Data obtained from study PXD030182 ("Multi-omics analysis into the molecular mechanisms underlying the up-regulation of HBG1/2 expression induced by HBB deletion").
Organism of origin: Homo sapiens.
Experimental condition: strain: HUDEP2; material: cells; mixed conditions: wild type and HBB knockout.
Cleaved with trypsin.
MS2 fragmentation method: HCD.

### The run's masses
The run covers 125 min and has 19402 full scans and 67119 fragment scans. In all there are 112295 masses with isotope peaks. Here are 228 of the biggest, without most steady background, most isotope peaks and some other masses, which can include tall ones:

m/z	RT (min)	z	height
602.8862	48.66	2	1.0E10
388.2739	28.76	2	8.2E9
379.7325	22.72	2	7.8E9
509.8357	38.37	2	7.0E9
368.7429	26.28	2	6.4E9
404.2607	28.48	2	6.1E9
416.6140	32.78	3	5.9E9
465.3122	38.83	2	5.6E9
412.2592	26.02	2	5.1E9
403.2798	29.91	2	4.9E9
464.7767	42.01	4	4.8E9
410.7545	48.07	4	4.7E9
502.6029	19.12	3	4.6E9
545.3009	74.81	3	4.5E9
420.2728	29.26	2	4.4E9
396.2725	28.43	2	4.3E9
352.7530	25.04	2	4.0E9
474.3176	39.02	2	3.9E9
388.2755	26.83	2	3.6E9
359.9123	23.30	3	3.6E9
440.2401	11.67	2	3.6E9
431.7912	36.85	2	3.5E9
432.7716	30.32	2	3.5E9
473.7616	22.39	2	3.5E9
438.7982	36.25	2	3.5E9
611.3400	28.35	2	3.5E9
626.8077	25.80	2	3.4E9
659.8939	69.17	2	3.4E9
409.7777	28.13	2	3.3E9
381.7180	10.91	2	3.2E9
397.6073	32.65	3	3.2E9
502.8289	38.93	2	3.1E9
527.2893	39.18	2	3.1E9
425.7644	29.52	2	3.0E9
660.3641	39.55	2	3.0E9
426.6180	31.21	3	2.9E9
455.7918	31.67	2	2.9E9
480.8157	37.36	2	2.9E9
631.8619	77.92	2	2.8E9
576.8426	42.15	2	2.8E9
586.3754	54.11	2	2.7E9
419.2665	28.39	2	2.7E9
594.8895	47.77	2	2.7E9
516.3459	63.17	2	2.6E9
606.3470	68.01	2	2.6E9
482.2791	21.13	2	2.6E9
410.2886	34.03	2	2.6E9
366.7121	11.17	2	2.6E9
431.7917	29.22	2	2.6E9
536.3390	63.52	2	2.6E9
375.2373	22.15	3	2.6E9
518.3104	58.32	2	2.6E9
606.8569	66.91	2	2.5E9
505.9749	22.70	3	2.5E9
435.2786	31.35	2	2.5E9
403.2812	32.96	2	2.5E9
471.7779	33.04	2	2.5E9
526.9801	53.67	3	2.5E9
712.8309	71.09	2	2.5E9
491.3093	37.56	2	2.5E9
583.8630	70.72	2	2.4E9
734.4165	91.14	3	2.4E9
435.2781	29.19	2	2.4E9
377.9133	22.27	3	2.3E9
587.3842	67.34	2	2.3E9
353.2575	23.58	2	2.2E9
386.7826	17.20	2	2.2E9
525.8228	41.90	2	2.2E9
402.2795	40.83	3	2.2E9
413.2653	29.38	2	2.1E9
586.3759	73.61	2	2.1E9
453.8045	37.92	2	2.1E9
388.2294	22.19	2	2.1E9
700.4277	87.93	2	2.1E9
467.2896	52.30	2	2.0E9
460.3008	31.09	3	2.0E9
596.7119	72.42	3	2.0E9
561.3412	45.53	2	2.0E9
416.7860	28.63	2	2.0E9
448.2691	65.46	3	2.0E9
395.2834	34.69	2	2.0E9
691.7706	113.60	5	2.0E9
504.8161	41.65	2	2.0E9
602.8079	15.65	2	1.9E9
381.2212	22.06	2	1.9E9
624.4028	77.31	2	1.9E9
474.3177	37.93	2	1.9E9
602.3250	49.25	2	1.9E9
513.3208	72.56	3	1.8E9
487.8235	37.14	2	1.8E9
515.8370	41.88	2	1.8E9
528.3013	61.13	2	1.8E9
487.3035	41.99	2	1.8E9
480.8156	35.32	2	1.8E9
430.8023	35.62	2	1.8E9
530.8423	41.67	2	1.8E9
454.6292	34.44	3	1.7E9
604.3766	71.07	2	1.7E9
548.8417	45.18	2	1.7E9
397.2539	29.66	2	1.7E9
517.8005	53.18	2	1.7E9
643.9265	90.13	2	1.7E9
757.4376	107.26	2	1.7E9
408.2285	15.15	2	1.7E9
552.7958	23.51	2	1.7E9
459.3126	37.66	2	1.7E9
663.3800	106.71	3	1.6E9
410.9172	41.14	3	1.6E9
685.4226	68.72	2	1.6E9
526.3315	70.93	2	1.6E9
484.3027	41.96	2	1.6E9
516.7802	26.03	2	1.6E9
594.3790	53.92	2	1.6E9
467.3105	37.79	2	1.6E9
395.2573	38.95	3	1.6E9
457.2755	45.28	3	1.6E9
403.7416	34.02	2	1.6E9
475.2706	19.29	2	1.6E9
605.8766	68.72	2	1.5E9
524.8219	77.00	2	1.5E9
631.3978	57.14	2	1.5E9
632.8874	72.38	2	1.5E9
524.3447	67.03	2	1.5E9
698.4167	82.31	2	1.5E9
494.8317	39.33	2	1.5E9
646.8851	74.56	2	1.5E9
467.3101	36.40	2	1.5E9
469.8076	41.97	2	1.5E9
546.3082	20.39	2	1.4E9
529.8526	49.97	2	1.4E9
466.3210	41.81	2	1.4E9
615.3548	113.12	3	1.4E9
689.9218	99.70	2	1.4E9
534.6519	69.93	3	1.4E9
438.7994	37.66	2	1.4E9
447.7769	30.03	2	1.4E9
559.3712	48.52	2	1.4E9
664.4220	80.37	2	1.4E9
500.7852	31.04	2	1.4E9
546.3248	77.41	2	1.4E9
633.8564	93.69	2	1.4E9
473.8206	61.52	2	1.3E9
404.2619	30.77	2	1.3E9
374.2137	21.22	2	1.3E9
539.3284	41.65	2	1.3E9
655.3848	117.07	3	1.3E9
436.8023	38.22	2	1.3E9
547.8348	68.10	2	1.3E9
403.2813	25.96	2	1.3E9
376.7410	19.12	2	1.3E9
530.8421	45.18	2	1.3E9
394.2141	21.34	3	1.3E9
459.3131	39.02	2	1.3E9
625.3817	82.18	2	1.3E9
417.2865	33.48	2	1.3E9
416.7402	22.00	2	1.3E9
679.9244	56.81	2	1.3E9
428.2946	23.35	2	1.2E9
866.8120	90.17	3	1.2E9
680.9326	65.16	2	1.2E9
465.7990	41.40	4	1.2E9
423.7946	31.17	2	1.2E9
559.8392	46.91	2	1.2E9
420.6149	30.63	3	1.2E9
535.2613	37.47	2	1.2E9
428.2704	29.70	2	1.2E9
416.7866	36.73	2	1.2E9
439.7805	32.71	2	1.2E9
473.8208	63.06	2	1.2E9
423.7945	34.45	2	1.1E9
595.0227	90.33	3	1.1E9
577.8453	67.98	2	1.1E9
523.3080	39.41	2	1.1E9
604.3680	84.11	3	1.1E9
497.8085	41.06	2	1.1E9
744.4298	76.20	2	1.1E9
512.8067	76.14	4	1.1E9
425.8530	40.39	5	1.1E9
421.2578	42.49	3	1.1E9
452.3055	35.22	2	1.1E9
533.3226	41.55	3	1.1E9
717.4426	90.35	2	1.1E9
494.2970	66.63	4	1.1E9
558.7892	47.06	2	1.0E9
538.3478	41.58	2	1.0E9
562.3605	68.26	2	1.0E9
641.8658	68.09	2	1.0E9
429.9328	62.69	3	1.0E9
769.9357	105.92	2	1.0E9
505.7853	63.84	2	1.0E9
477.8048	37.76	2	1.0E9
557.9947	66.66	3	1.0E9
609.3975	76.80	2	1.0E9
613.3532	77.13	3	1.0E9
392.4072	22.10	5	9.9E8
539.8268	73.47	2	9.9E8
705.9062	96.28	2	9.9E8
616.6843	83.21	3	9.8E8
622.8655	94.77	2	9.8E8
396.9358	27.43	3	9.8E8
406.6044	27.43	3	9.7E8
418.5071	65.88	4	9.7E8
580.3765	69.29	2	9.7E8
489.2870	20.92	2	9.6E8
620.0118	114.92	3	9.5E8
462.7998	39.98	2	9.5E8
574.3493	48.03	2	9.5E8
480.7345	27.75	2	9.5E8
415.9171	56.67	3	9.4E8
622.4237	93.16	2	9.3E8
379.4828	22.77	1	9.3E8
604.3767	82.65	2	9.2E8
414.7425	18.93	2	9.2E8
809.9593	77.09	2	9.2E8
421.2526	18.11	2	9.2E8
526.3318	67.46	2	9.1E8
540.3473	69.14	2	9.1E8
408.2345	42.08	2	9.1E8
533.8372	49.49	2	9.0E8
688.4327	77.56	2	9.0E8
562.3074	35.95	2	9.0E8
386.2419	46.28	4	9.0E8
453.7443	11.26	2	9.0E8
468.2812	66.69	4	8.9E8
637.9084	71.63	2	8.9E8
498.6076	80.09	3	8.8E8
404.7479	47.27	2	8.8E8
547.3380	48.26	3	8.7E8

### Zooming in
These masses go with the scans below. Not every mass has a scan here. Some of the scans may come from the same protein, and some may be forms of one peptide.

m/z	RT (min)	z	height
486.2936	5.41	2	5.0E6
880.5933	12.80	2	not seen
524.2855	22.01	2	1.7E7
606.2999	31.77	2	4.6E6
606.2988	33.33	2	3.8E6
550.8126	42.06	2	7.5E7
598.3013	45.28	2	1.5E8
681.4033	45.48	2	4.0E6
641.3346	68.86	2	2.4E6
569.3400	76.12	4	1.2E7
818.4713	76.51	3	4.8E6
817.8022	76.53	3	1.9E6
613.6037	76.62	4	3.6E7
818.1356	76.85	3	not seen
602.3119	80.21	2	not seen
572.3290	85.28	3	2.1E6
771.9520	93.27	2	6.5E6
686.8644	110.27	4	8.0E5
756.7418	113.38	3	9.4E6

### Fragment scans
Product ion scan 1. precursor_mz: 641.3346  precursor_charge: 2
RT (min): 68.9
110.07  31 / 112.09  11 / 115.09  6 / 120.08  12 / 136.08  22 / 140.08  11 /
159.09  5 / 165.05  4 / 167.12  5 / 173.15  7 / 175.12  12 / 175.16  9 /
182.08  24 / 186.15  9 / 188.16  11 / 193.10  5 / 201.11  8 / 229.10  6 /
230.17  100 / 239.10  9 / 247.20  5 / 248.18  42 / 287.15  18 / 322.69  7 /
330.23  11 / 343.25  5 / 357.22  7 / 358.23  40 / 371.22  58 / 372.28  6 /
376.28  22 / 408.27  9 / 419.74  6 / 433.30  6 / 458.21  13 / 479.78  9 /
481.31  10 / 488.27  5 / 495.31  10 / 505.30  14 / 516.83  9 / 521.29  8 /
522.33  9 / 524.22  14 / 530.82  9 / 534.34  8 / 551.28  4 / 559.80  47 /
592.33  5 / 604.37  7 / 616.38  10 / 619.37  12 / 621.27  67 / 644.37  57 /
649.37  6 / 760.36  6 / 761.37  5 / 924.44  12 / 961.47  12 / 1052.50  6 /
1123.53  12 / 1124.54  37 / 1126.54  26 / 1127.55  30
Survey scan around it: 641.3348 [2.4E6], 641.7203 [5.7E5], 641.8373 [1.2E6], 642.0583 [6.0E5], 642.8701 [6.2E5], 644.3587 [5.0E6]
Assignment: [TMT6plex]-QFRPPMGGY (very strong, 98%)
Assigned peaks: 112.09 -> immonium R-NH3; 120.08 -> immonium F; 136.08 -> immonium Y; 182.08 -> y1; 230.17 -> intact tag; 239.10 -> y2; 330.23 -> a1; 358.23 -> b1; 371.22 -> b4-NH3^2+; 419.74 -> b5-NH3^2+; 488.27 -> b2-NH3; 505.30 -> b2; 524.22 -> y5; 621.27 -> y6; 644.37 -> b3-NH3; 924.44 -> y8

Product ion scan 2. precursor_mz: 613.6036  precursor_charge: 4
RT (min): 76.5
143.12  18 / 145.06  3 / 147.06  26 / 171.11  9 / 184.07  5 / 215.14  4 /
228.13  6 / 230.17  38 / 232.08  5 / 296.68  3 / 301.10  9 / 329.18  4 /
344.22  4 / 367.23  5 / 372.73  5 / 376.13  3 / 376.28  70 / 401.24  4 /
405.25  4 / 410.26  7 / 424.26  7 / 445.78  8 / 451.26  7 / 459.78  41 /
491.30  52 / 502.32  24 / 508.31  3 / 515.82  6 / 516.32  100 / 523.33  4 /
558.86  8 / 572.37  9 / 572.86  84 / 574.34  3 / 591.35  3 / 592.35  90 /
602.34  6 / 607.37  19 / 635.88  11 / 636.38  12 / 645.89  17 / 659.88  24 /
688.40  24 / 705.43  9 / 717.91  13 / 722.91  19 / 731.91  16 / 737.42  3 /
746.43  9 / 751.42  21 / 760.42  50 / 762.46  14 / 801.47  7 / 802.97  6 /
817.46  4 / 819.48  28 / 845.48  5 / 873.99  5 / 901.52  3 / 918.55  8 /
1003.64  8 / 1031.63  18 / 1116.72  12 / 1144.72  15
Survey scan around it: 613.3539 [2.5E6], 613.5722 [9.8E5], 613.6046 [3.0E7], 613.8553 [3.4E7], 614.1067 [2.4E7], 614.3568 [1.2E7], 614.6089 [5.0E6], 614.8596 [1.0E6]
Assignment: [+229.1629]-HRPQVAIIC[+71.0371]GSGLGGLTDK[+229.1629] (strong, 90%)
Assigned peaks: 143.12 -> int. VA-CO; 145.06 -> int. GS; 171.11 -> int. VA; 215.14 -> int. LT; 228.13 -> int. QV; 230.17 -> intact tag; 232.08 -> int. C[+71.0371]G; 296.68 -> y3^2+; 329.18 -> int. GGLT; 344.22 -> y4-H2O^2+; 367.23 -> b1; 372.73 -> y5-H2O^2+; 376.13 -> int. C[+71.0371]GSG; 376.28 -> y1; 401.24 -> y6-H2O^2+; 424.26 -> b5^2+; 451.26 -> b6-NH3^2+; 459.78 -> b6^2+; 491.30 -> y2; 516.32 -> b7^2+; 523.33 -> b2; 572.86 -> b8^2+; 574.34 -> y3-H2O; 592.35 -> y3; 659.88 -> b9^2+; 688.40 -> b10^2+; 705.43 -> y4; 722.91 -> b11-H2O^2+; 731.91 -> b11^2+; 751.42 -> b12-H2O^2+; 760.42 -> b12^2+; 762.46 -> y5; 801.47 -> y6-H2O; 819.48 -> y6; 845.48 -> b14^2+; 873.99 -> b15^2+; 901.52 -> b6-NH3; 918.55 -> b6; 1003.64 -> a7; 1031.63 -> b7; 1116.72 -> a8; 1144.72 -> b8

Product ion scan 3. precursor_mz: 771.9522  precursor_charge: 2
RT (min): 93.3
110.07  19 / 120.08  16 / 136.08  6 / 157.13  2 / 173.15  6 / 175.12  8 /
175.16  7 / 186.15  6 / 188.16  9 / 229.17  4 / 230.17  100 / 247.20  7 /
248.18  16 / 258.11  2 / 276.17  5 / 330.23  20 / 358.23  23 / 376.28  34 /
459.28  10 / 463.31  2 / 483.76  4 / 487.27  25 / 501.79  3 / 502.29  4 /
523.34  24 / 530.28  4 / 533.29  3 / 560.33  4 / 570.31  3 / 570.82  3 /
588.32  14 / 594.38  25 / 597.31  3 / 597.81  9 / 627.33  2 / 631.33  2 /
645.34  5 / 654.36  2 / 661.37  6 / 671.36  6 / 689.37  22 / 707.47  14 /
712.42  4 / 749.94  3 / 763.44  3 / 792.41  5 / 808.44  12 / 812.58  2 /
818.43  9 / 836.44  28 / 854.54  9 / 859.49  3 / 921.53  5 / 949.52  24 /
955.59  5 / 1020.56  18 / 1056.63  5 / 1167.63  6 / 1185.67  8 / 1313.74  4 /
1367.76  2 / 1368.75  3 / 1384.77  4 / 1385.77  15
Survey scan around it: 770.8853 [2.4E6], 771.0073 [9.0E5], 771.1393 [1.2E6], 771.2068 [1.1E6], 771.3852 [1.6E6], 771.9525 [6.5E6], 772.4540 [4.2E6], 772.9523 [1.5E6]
Assignment: [TMT6plex]-QETTFLAFK[TMT6plex] (very strong, 99%)
Assigned peaks: 120.08 -> immonium F; 230.17 -> intact tag; 330.23 -> a1; 358.23 -> b1; 376.28 -> y1; 459.28 -> a2; 487.27 -> b2; 523.34 -> y2; 560.33 -> a3; 570.31 -> b3-H2O; 588.32 -> b3; 594.38 -> y3; 661.37 -> a4; 671.36 -> b4-H2O; 689.37 -> b4; 707.47 -> y4; 763.44 -> p-NH3^2+; 808.44 -> a5; 818.43 -> b5-H2O; 836.44 -> b5; 854.54 -> y5; 921.53 -> a6; 949.52 -> b6; 955.59 -> y6; 1020.56 -> b7; 1056.63 -> y7; 1167.63 -> b8; 1185.67 -> y8

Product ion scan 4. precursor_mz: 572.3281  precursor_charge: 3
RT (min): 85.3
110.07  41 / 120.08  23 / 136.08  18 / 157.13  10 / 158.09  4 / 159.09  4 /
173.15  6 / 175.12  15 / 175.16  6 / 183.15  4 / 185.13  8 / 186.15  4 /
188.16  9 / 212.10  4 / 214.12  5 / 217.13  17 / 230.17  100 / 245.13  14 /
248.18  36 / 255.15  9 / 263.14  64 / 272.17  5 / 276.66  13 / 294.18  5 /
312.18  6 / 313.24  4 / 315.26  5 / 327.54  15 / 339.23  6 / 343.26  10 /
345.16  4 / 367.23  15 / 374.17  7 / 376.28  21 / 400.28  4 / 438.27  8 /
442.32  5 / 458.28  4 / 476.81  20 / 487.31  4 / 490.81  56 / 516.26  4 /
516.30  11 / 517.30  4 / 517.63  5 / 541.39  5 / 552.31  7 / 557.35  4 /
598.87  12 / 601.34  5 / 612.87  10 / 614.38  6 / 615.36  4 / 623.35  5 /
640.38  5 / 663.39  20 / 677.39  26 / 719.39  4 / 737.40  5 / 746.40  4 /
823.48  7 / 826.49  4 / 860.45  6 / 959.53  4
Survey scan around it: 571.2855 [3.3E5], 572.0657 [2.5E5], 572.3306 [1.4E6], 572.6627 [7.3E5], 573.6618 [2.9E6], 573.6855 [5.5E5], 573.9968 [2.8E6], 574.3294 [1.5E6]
Assignment: [TMT6plex]-HANAK[TMT6plex]PFEVPF (very strong, 99%)
Assigned peaks: 110.07 -> immonium H; 120.08 -> immonium F; 230.17 -> intact tag; 245.13 -> y2-H2O; 263.14 -> y2; 276.66 -> b3^2+; 312.18 -> b4^2+; 339.23 -> a1; 367.23 -> b1; 374.17 -> int. PFE; 438.27 -> b2; 490.81 -> b5^2+; 552.31 -> b3; 612.87 -> b7^2+; 614.38 -> int. ANAK[TMT6plex]; 623.35 -> b4; 677.39 -> b8^2+

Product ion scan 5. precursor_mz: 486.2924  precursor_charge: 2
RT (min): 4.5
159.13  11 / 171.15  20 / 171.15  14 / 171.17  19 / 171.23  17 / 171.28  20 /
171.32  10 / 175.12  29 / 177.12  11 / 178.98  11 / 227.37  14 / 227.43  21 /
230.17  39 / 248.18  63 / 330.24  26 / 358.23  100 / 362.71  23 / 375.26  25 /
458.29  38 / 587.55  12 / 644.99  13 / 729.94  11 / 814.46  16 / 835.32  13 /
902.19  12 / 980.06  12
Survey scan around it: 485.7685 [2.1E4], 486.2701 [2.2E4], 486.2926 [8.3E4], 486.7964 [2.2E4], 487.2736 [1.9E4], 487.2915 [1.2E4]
Assignment: no reliable match

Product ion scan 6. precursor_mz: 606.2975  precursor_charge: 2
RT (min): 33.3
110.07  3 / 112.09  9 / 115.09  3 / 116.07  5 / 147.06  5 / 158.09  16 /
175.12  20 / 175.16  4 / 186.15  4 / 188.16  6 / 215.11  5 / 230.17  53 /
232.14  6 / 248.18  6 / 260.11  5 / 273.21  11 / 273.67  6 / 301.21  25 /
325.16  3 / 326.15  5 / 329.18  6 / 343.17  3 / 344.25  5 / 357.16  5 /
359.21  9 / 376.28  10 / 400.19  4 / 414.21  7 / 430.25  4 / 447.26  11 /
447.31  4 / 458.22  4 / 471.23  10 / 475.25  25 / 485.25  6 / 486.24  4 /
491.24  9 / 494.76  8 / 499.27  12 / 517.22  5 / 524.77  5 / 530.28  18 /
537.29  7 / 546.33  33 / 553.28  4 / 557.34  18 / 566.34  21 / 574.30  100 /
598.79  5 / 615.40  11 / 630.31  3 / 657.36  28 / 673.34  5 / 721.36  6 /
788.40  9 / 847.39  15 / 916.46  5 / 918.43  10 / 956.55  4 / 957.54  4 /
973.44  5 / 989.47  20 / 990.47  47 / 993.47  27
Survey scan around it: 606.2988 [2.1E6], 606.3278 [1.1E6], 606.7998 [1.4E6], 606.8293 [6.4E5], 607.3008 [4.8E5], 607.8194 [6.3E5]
Assignment: [+229.1629]-AC[+71.0371]VM[+15.9949]MQGR (strong, 90%)
Assigned peaks: 112.09 -> immonium R-NH3; 158.09 -> y1-NH3; 175.12 -> y1; 215.11 -> y2-NH3; 230.17 -> intact tag; 232.14 -> y2; 273.21 -> a1; 301.21 -> b1; 343.17 -> y3-NH3; 447.26 -> a2; 475.25 -> b2; 491.24 -> y4; 546.33 -> a3; 574.30 -> p-CH4SO^2+; 657.36 -> b4-CH4SO; 673.34 -> y6-CH4SO; 721.36 -> b4; 788.40 -> b5-CH4SO; 847.39 -> y7-CH4SO; 916.46 -> b6-CH4SO

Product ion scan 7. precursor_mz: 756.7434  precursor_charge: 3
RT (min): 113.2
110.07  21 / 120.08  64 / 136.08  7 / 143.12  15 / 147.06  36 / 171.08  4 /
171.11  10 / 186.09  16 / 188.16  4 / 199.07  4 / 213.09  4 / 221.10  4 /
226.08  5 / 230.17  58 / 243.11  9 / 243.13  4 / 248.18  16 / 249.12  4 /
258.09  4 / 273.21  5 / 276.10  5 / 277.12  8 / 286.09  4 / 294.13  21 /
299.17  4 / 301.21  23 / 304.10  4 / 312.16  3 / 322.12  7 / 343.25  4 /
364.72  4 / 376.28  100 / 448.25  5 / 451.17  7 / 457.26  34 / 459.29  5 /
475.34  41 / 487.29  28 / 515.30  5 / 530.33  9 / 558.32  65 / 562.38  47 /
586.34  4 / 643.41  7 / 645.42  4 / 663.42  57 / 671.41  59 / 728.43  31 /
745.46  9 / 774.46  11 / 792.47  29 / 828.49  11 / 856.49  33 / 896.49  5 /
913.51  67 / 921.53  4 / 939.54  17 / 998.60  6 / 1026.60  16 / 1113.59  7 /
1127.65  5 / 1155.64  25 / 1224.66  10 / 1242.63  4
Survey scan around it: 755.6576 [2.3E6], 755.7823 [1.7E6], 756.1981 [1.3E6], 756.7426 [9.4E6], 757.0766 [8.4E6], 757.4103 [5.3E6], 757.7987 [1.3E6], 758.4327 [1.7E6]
Assignment: [+229.1629]-AWALGQGLEC[+71.0371]FETSVK[+229.1629] (strong, 90%)
Assigned peaks: 120.08 -> immonium F; 143.12 -> int. LG-CO; 171.11 -> int. LG; 186.09 -> int. GQ; 230.17 -> intact tag; 243.11 -> int. GQG; 243.13 -> int. LE; 249.12 -> int. FE-CO; 273.21 -> a1; 276.10 -> int. EC[+71.0371]-CO; 277.12 -> int. FE; 286.09 -> int. EC[+71.0371]-H2O; 294.13 -> int. C[+71.0371]F-CO; 299.17 -> int. LGQ; 301.21 -> b1; 304.10 -> int. EC[+71.0371]; 322.12 -> int. C[+71.0371]F; 376.28 -> y1; 451.17 -> int. EC[+71.0371]F; 459.29 -> a2; 475.34 -> y2; 487.29 -> b2; 530.33 -> a3; 558.32 -> b3; 562.38 -> y3; 643.41 -> a4; 645.42 -> y4-H2O; 663.42 -> y4; 671.41 -> b4; 728.43 -> b5; 774.46 -> y5-H2O; 792.47 -> y5; 828.49 -> a6; 856.49 -> b6; 896.49 -> b7-NH3; 913.51 -> b7; 921.53 -> y6-H2O; 939.54 -> y6; 998.60 -> a8; 1026.60 -> b8; 1113.59 -> y7; 1127.65 -> a9; 1155.64 -> b9; 1242.63 -> y8

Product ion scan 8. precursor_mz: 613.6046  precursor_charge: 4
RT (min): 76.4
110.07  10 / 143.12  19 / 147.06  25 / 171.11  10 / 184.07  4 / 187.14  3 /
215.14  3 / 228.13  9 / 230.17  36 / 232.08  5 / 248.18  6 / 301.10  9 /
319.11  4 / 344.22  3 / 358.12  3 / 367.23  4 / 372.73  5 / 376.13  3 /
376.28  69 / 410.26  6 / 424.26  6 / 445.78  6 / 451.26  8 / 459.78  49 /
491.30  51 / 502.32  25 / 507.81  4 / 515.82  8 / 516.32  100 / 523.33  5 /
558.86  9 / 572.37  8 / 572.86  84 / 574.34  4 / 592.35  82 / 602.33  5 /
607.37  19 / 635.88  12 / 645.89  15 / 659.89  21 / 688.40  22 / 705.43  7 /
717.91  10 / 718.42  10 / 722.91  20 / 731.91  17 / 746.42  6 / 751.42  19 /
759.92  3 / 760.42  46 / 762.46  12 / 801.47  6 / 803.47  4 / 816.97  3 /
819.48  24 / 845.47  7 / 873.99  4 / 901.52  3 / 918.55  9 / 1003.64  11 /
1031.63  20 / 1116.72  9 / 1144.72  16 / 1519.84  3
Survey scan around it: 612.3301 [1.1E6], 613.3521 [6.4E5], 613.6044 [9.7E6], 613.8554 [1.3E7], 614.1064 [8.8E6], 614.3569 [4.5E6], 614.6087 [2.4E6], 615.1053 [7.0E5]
The same precursor as scan 2 and at about the same time. The peaks in common include scan 2's b14^2+, b15^2+, y1, y2, y3, y4, y5 and y6.
Assignment: [+229.1629]-HRPQVAIIC[+71.0371]GSGLGGLTDK[+229.1629] (strong, 90%)
Assigned peaks: 110.07 -> immonium H; 143.12 -> int. VA-CO; 171.11 -> int. VA; 187.14 -> int. LT-CO; 215.14 -> int. LT; 228.13 -> int. QV; 230.17 -> intact tag; 232.08 -> int. C[+71.0371]G; 301.10 -> int. C[+71.0371]GS-H2O; 319.11 -> int. C[+71.0371]GS; 344.22 -> y4-H2O^2+; 367.23 -> b1; 372.73 -> y5-H2O^2+; 376.13 -> int. C[+71.0371]GSG; 376.28 -> y1; 424.26 -> b5^2+; 451.26 -> b6-NH3^2+; 459.78 -> b6^2+; 491.30 -> y2; 507.81 -> b7-NH3^2+; 516.32 -> b7^2+; 523.33 -> b2; 572.86 -> b8^2+; 574.34 -> y3-H2O; 592.35 -> y3; 659.89 -> b9^2+; 688.40 -> b10^2+; 705.43 -> y4; 722.91 -> b11-H2O^2+; 731.91 -> b11^2+; 751.42 -> b12-H2O^2+; 760.42 -> b12^2+; 762.46 -> y5; 801.47 -> y6-H2O; 816.97 -> b13^2+; 819.48 -> y6; 845.47 -> b14^2+; 873.99 -> b15^2+; 901.52 -> b6-NH3; 918.55 -> b6; 1003.64 -> a7; 1031.63 -> b7; 1116.72 -> a8; 1144.72 -> b8; 1519.84 -> b12

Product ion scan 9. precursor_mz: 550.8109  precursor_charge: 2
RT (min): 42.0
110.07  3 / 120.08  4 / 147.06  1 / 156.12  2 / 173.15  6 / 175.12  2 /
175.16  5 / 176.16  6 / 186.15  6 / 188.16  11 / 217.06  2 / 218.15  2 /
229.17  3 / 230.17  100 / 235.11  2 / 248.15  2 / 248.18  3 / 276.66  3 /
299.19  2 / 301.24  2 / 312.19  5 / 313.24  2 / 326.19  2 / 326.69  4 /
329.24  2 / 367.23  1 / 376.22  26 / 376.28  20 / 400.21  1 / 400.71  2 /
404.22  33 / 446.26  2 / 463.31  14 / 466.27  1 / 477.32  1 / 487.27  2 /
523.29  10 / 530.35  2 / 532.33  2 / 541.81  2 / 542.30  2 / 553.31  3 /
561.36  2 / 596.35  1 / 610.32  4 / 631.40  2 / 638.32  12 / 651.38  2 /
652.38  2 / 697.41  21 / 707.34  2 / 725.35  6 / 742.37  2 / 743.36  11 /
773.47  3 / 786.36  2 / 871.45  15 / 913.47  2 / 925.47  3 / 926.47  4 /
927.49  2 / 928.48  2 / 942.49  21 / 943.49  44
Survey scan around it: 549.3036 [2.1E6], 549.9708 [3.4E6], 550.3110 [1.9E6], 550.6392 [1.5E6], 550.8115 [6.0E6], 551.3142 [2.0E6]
Assignment: none found

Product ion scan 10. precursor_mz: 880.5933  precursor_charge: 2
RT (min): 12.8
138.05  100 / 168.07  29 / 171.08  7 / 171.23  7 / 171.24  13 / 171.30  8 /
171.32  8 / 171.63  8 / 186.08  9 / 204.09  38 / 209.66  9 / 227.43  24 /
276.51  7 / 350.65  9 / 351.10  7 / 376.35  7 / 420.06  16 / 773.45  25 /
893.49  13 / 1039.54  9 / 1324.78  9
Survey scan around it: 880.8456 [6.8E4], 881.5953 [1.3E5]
Assignment: unknown

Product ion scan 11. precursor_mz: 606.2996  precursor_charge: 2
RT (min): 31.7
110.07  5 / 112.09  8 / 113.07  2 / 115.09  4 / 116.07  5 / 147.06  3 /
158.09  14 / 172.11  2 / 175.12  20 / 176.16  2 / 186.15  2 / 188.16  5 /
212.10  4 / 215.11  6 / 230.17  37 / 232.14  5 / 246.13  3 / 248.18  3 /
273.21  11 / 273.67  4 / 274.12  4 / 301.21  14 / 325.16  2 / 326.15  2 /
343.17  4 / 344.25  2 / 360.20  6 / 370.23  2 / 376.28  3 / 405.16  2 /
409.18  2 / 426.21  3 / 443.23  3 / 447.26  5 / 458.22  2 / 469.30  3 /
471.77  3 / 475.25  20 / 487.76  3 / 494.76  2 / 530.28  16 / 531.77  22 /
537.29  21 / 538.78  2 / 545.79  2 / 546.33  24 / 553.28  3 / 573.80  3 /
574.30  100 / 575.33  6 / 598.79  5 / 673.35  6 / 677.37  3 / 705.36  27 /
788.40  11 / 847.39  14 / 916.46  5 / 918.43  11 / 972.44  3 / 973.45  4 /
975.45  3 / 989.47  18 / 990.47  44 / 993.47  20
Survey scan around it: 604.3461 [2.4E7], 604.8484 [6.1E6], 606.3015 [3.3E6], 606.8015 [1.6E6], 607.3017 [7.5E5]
The same precursor as scan 6, but 2 min earlier. A modification may sit on another residue here, which would move the fragments between the two sites. The peaks in common include that scan's b1, b2, y1 and y2.
Assignment: [+229.1629]-AC[+71.0371]VMM[+15.9949]QGR (strong, 85%); else another sequence or form (very weak, 15%)
Assigned peaks: 112.09 -> immonium R-NH3; 158.09 -> y1-NH3; 175.12 -> y1; 215.11 -> y2-NH3; 230.17 -> intact tag; 232.14 -> y2; 273.21 -> a1; 301.21 -> b1; 343.17 -> y3-NH3; 360.20 -> y3; 405.16 -> int. C[+71.0371]VM; 443.23 -> y4-CH4SO; 447.26 -> a2; 475.25 -> b2; 546.33 -> a3; 574.30 -> p-CH4SO^2+; 673.35 -> y6-CH4SO; 677.37 -> a4; 705.36 -> b4; 788.40 -> b5-CH4SO; 847.39 -> y7-CH4SO; 916.46 -> b6-CH4SO

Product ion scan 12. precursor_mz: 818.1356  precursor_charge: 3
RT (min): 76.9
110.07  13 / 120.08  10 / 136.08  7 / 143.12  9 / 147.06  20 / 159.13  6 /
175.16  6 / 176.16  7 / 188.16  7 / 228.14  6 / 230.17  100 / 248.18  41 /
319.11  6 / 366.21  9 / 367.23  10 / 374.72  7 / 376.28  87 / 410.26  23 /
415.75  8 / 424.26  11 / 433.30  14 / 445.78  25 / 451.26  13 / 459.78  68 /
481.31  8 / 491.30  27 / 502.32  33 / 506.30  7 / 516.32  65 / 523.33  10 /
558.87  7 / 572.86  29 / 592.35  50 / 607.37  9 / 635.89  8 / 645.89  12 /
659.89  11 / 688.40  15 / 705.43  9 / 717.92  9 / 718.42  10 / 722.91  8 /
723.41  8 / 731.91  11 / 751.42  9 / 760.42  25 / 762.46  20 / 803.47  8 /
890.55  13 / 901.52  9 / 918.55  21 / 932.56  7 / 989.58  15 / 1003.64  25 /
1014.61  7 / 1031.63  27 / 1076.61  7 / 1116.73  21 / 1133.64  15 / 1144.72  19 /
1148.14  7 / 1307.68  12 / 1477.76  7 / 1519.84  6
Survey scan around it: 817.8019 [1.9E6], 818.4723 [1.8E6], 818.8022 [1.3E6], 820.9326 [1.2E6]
Assignment: [+229.1629]-HRPQVAIIC[+71.0371]GSGLGGLTDK[+229.1629] as its M+1 isotope (strong, 90%)
Assigned peaks: 110.07 -> immonium H; 228.14 -> int. QV; 230.17 -> intact tag; 319.11 -> int. C[+71.0371]GS; 366.21 -> b4-NH3^2+; 367.23 -> b1; 374.72 -> b4^2+; 376.28 -> y1; 415.75 -> b5-NH3^2+; 424.26 -> b5^2+; 451.26 -> b6-NH3^2+; 459.78 -> b6^2+; 491.30 -> y2; 506.30 -> b2-NH3; 516.32 -> b7^2+; 523.33 -> b2; 572.86 -> b8^2+; 592.35 -> y3; 659.89 -> b9^2+; 688.40 -> b10^2+; 705.43 -> y4; 722.91 -> b11-H2O^2+; 723.41 -> b11-H2O^2+ iso1; 731.91 -> b11^2+; 751.42 -> b12-H2O^2+; 760.42 -> b12^2+; 762.46 -> y5; 890.55 -> a6; 901.52 -> b6-NH3; 918.55 -> b6; 932.56 -> y7; 989.58 -> y8; 1003.64 -> a7; 1014.61 -> b7-NH3; 1031.63 -> b7; 1076.61 -> y9; 1116.73 -> a8; 1133.64 -> y10; 1144.72 -> b8; 1307.68 -> y11; 1519.84 -> b12

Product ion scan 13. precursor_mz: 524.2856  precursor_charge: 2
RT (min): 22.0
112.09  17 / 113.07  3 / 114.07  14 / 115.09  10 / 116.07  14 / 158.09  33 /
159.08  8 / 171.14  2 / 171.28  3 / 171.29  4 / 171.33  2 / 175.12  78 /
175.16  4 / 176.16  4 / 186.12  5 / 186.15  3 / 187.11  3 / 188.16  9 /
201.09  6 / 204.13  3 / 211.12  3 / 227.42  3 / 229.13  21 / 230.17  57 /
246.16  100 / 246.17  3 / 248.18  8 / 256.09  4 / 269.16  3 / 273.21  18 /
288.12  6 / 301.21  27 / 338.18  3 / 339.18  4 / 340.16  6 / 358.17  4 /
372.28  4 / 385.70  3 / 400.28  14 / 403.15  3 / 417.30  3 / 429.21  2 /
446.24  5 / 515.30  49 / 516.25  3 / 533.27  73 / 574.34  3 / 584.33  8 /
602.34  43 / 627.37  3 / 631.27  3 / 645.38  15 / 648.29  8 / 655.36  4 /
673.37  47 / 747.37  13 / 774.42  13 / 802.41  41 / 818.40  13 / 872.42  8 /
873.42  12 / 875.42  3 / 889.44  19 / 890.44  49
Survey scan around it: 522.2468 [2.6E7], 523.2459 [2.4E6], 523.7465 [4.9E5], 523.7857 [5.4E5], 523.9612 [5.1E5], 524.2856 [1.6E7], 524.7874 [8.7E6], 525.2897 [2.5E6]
Assignment: [TMT6plex]-AVDSAEAR (very strong, 99%)
Assigned peaks: 112.09 -> immonium R-NH3; 158.09 -> y1-NH3; 159.08 -> int. SA; 175.12 -> y1; 201.09 -> int. AE; 229.13 -> y2-NH3; 230.17 -> intact tag; 246.16 -> y2; 273.21 -> a1; 288.12 -> int. SAE; 301.21 -> b1; 358.17 -> y3-NH3; 372.28 -> a2; 400.28 -> b2; 403.15 -> int. DSAE; 429.21 -> y4-NH3; 446.24 -> y4; 515.30 -> b3; 516.25 -> y5-NH3; 533.27 -> y5; 574.34 -> a4; 584.33 -> b4-H2O; 602.34 -> b4; 631.27 -> y6-NH3; 645.38 -> a5; 648.29 -> y6; 655.36 -> b5-H2O; 673.37 -> b5; 747.37 -> y7; 774.42 -> a6; 802.41 -> b6

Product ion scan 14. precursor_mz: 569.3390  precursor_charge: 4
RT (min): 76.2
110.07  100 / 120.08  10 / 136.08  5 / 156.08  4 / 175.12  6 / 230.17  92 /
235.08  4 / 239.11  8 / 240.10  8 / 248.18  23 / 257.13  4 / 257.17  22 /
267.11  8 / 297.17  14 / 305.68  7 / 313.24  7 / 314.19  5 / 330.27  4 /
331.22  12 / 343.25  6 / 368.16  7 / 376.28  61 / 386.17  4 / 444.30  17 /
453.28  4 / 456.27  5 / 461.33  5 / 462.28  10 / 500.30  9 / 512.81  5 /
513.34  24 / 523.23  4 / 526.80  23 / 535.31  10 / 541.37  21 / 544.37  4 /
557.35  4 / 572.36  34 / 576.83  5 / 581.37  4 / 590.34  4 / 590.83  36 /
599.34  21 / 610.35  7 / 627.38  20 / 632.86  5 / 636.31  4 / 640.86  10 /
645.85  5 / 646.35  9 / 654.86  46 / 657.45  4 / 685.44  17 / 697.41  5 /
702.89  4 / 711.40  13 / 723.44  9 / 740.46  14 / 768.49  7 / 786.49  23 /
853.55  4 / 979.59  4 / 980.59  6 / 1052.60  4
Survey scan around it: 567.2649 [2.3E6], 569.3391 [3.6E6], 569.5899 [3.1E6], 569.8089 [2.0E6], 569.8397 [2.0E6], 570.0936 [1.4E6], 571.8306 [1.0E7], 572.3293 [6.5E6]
Assignment: [TMT6plex]-TIQLTHEQQLILNHK[TMT6plex] (very strong, 99%)
Assigned peaks: 110.07 -> immonium H; 230.17 -> intact tag; 239.11 -> int. TH; 257.13 -> int. QQ; 257.17 -> y2^2+; 267.11 -> int. HE; 305.68 -> y3-NH3^2+; 314.19 -> y3^2+; 331.22 -> b1; 368.16 -> int. THE; 376.28 -> y1; 386.17 -> int. EQQ; 444.30 -> b2; 453.28 -> b6-H2O^2+; 462.28 -> b6^2+; 513.34 -> y2; 523.23 -> int. HEQQ; 526.80 -> b7^2+; 544.37 -> a3; 572.36 -> b3; 590.83 -> b8^2+; 610.35 -> y3-NH3; 627.38 -> y3; 645.85 -> b9-H2O^2+; 646.35 -> b9-NH3^2+; 654.86 -> b9^2+; 657.45 -> a4; 685.44 -> b4; 702.89 -> b10-NH3^2+; 711.40 -> b10^2+; 723.44 -> y4-NH3; 740.46 -> y4; 768.49 -> b5-H2O; 786.49 -> b5; 853.55 -> y5; 1052.60 -> b7

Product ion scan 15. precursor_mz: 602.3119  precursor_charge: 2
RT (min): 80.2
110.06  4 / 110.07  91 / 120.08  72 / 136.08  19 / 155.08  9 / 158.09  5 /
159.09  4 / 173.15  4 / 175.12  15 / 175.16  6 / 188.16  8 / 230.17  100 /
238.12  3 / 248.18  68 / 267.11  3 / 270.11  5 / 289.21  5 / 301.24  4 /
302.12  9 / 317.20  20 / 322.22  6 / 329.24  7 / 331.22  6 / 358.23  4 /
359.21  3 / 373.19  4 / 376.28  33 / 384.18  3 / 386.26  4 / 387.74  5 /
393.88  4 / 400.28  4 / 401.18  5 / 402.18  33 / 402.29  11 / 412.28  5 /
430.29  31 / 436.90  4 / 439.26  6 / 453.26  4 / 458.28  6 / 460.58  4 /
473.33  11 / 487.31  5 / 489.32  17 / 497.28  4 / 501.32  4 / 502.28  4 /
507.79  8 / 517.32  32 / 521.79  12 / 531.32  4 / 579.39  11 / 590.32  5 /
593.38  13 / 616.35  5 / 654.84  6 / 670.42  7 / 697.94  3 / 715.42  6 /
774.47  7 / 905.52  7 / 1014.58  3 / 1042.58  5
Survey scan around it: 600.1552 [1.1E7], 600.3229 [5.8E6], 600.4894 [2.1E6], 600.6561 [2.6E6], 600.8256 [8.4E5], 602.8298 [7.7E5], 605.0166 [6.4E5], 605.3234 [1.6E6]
Assignment: no confident match

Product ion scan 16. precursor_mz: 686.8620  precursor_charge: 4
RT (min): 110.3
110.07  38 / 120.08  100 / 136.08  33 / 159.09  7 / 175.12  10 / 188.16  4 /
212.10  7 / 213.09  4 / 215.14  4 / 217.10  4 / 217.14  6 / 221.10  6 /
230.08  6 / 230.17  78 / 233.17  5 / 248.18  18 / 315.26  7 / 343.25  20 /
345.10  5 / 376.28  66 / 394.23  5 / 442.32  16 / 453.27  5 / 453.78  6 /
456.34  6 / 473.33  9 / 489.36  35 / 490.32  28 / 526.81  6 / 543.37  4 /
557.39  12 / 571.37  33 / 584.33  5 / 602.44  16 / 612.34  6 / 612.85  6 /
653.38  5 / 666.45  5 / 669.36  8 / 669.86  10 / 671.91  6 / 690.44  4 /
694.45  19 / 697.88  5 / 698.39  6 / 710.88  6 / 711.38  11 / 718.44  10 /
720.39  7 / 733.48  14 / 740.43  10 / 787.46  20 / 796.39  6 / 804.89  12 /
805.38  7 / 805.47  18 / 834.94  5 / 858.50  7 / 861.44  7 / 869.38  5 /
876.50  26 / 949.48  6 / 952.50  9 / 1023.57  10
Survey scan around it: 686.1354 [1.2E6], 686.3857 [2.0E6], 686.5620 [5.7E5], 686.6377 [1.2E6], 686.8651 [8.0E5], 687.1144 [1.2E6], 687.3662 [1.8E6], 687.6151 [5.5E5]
Assignment: [TMT6plex]-LVEFSAFLEQQRDPDSYNK[TMT6plex] (very strong, 99%)
Assigned peaks: 120.08 -> immonium F; 136.08 -> immonium Y; 213.09 -> int. DP; 230.17 -> intact tag; 315.26 -> a1; 343.25 -> b1; 376.28 -> y1; 442.32 -> b2; 490.32 -> y2; 543.37 -> a3; 571.37 -> b3; 653.38 -> y3; 690.44 -> a4; 718.44 -> b4; 787.46 -> b5-H2O; 796.39 -> y11-NH3^2+; 804.89 -> y11^2+; 805.47 -> b5; 858.50 -> b6-H2O; 861.44 -> y12^2+; 876.50 -> b6; 952.50 -> y6; 1023.57 -> b7

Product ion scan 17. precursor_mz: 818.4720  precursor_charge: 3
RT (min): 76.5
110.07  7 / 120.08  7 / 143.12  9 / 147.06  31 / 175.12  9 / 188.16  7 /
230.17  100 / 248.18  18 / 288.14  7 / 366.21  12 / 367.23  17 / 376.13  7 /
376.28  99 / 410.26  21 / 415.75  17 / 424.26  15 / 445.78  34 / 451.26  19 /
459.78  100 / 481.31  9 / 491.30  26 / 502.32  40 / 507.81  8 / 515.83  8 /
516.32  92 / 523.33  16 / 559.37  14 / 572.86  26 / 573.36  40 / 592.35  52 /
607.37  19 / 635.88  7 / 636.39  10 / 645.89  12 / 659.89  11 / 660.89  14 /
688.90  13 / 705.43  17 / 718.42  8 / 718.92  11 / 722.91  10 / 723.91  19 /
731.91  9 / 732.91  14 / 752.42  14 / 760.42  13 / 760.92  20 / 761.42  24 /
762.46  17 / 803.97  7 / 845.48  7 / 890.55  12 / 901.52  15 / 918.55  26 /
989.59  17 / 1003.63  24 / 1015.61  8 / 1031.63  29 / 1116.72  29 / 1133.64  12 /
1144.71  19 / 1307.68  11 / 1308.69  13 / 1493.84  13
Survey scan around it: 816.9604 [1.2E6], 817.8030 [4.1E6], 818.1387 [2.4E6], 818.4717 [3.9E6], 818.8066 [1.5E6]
Assignment: [+229.1629]-HRPQVAIIC[+71.0371]GSGLGGLTDK[+229.1629] as its M+2 isotope (strong, 90%)
Assigned peaks: 110.07 -> immonium H; 230.17 -> intact tag; 288.14 -> int. IC[+71.0371]; 366.21 -> b4-NH3^2+; 367.23 -> b1; 376.13 -> int. C[+71.0371]GSG; 376.28 -> y1; 415.75 -> b5-NH3^2+; 424.26 -> b5^2+; 451.26 -> b6-NH3^2+; 459.78 -> b6^2+; 491.30 -> y2; 507.81 -> b7-NH3^2+; 516.32 -> b7^2+; 523.33 -> b2; 572.86 -> b8^2+; 573.36 -> b8^2+ iso1; 592.35 -> y3; 659.89 -> b9^2+; 705.43 -> y4; 722.91 -> b11-H2O^2+; 731.91 -> b11^2+; 760.42 -> b12^2+; 760.92 -> b12^2+ iso1; 761.42 -> b12^2+ iso2; 762.46 -> y5; 845.48 -> b14^2+; 890.55 -> a6; 901.52 -> b6-NH3; 918.55 -> b6; 989.59 -> y8; 1003.63 -> a7; 1031.63 -> b7; 1116.72 -> a8; 1133.64 -> y10; 1144.71 -> b8; 1307.68 -> y11; 1308.69 -> y11 iso1

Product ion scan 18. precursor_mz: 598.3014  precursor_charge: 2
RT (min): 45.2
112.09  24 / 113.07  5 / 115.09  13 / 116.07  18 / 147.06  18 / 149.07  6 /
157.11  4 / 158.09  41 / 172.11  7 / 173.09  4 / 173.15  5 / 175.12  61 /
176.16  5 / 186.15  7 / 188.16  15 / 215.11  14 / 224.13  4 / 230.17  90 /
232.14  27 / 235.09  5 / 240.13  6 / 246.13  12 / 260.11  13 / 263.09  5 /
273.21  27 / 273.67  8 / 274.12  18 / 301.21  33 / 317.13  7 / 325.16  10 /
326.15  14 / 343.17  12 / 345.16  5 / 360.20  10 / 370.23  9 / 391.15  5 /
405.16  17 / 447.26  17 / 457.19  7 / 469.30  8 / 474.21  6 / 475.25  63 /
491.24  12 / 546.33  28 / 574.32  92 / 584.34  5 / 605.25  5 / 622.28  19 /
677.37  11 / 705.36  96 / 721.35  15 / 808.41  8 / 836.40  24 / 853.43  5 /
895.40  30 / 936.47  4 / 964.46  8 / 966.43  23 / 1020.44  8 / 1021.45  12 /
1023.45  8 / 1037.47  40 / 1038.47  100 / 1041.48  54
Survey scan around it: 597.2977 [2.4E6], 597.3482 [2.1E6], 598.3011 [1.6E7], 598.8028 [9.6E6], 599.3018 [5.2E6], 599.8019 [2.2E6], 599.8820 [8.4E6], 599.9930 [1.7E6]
Compared with scan 6, the neutral mass is about 15.99 Da lighter. Recurring here: scan 6's b1, b2, y1, y2 and y4. Moved by the same mass: scan 6's b4 to 705.36.
Assignment: [+229.1629]-AC[+71.0371]VMMQGR (strong, 90%)
Assigned peaks: 112.09 -> immonium R-NH3; 157.11 -> y1-H2O; 158.09 -> y1-NH3; 175.12 -> y1; 215.11 -> y2-NH3; 230.17 -> intact tag; 232.14 -> y2; 235.09 -> int. MM-CO; 246.13 -> int. C[+71.0371]V-CO; 260.11 -> int. MQ; 263.09 -> int. MM; 273.21 -> a1; 274.12 -> int. C[+71.0371]V; 301.21 -> b1; 317.13 -> int. MQG; 343.17 -> y3-NH3; 360.20 -> y3; 391.15 -> int. MMQ; 405.16 -> int. C[+71.0371]VM; 447.26 -> a2; 474.21 -> y4-NH3; 475.25 -> b2; 491.24 -> y4; 546.33 -> a3; 574.32 -> b3; 605.25 -> y5-NH3; 622.28 -> y5; 677.37 -> a4; 705.36 -> b4; 721.35 -> y6; 808.41 -> a5; 836.40 -> b5; 895.40 -> y7; 936.47 -> a6; 964.46 -> b6

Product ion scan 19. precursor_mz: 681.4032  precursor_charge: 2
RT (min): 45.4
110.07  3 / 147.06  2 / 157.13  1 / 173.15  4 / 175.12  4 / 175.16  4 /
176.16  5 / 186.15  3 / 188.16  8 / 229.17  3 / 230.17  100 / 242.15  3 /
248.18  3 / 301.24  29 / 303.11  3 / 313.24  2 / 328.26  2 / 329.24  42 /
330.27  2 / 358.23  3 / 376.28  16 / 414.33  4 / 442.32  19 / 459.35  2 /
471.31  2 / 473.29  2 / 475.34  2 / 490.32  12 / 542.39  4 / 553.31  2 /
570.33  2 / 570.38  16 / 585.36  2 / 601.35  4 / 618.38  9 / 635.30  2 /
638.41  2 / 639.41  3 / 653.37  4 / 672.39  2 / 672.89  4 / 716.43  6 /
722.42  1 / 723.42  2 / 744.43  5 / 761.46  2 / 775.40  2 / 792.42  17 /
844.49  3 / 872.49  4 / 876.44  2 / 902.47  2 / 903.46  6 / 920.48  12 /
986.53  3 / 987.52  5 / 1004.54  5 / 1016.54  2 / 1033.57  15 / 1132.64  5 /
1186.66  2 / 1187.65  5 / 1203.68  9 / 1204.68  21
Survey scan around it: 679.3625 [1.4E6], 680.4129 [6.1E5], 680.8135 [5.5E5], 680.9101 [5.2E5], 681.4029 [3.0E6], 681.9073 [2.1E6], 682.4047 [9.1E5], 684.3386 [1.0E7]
Assignment: [+229.1629]-VIQC[+71.0371]QNK[+229.1629] (strong, 90%)
Assigned peaks: 230.17 -> intact tag; 242.15 -> int. IQ; 301.24 -> a1; 303.11 -> int. QC[+71.0371]; 329.24 -> b1; 376.28 -> y1; 414.33 -> a2; 442.32 -> b2; 473.29 -> y2-NH3; 490.32 -> y2; 542.39 -> a3; 570.38 -> b3; 601.35 -> y3-NH3; 618.38 -> y3; 672.39 -> p-H2O^2+; 672.89 -> p-NH3^2+; 716.43 -> a4; 744.43 -> b4; 775.40 -> y4-NH3; 792.42 -> y4; 844.49 -> a5; 872.49 -> b5; 903.46 -> y5-NH3; 920.48 -> y5; 986.53 -> b6; 1016.54 -> y6-NH3; 1033.57 -> y6

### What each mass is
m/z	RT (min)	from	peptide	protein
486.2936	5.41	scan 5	unknown	-
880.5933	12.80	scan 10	unknown	-
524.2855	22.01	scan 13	[TMT6plex]-AVDSAEAR	IFT27
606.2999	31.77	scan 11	[+229.1629]-AC[+71.0371]VMM[+15.9949]QGR	PNP
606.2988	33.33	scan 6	[+229.1629]-AC[+71.0371]VM[+15.9949]MQGR	PNP
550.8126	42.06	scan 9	unknown	-
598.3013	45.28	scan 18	[+229.1629]-AC[+71.0371]VMMQGR	PNP
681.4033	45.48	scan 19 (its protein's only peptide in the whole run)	[+229.1629]-VIQC[+71.0371]QNK[+229.1629]	SARAF (rests on one peptide)
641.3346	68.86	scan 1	[TMT6plex]-QFRPPMGGY	NUDT5
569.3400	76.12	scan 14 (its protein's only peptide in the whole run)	[TMT6plex]-TIQLTHEQQLILNHK[TMT6plex]	FBH1 (rests on one peptide)
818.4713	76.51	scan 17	[+229.1629]-HRPQVAIIC[+71.0371]GSGLGGLTDK[+229.1629] as its M+2 isotope	PNP
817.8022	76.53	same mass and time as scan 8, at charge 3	[+229.1629]-HRPQVAIIC[+71.0371]GSGLGGLTDK[+229.1629]	PNP
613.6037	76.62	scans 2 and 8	[+229.1629]-HRPQVAIIC[+71.0371]GSGLGGLTDK[+229.1629]	PNP
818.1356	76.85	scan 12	[+229.1629]-HRPQVAIIC[+71.0371]GSGLGGLTDK[+229.1629] as its M+1 isotope	PNP
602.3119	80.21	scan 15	unknown	-
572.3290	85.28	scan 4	[TMT6plex]-HANAK[TMT6plex]PFEVPF	NUDT5
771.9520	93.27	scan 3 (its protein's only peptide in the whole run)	[TMT6plex]-QETTFLAFK[TMT6plex]	INTS12 (rests on one peptide)
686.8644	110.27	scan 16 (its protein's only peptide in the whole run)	[TMT6plex]-LVEFSAFLEQQRDPDSYNK[TMT6plex]	TEAD1 (rests on one peptide)
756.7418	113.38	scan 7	[+229.1629]-AWALGQGLEC[+71.0371]FETSVK[+229.1629]	IFT27

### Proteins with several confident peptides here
- Scans 1 and 4: 2 peptides of ADP-sugar pyrophosphatase (NUDT5, Q9UKK9). These scans cover residues 82-90 and 206-216 of its 219 residues.
- Scans 2, 6, 8, 11, 12, 17 and 18: 2 peptides of Purine nucleoside phosphorylase (PNP, P00491). These scans cover residues 23-41 and 77-84 of its 289 residues.
- Scans 7 and 13: 2 peptides of Intraflagellar transport protein 27 homolog (IFT27, Q9BW83). These scans cover residues 132-155 of its 186 residues.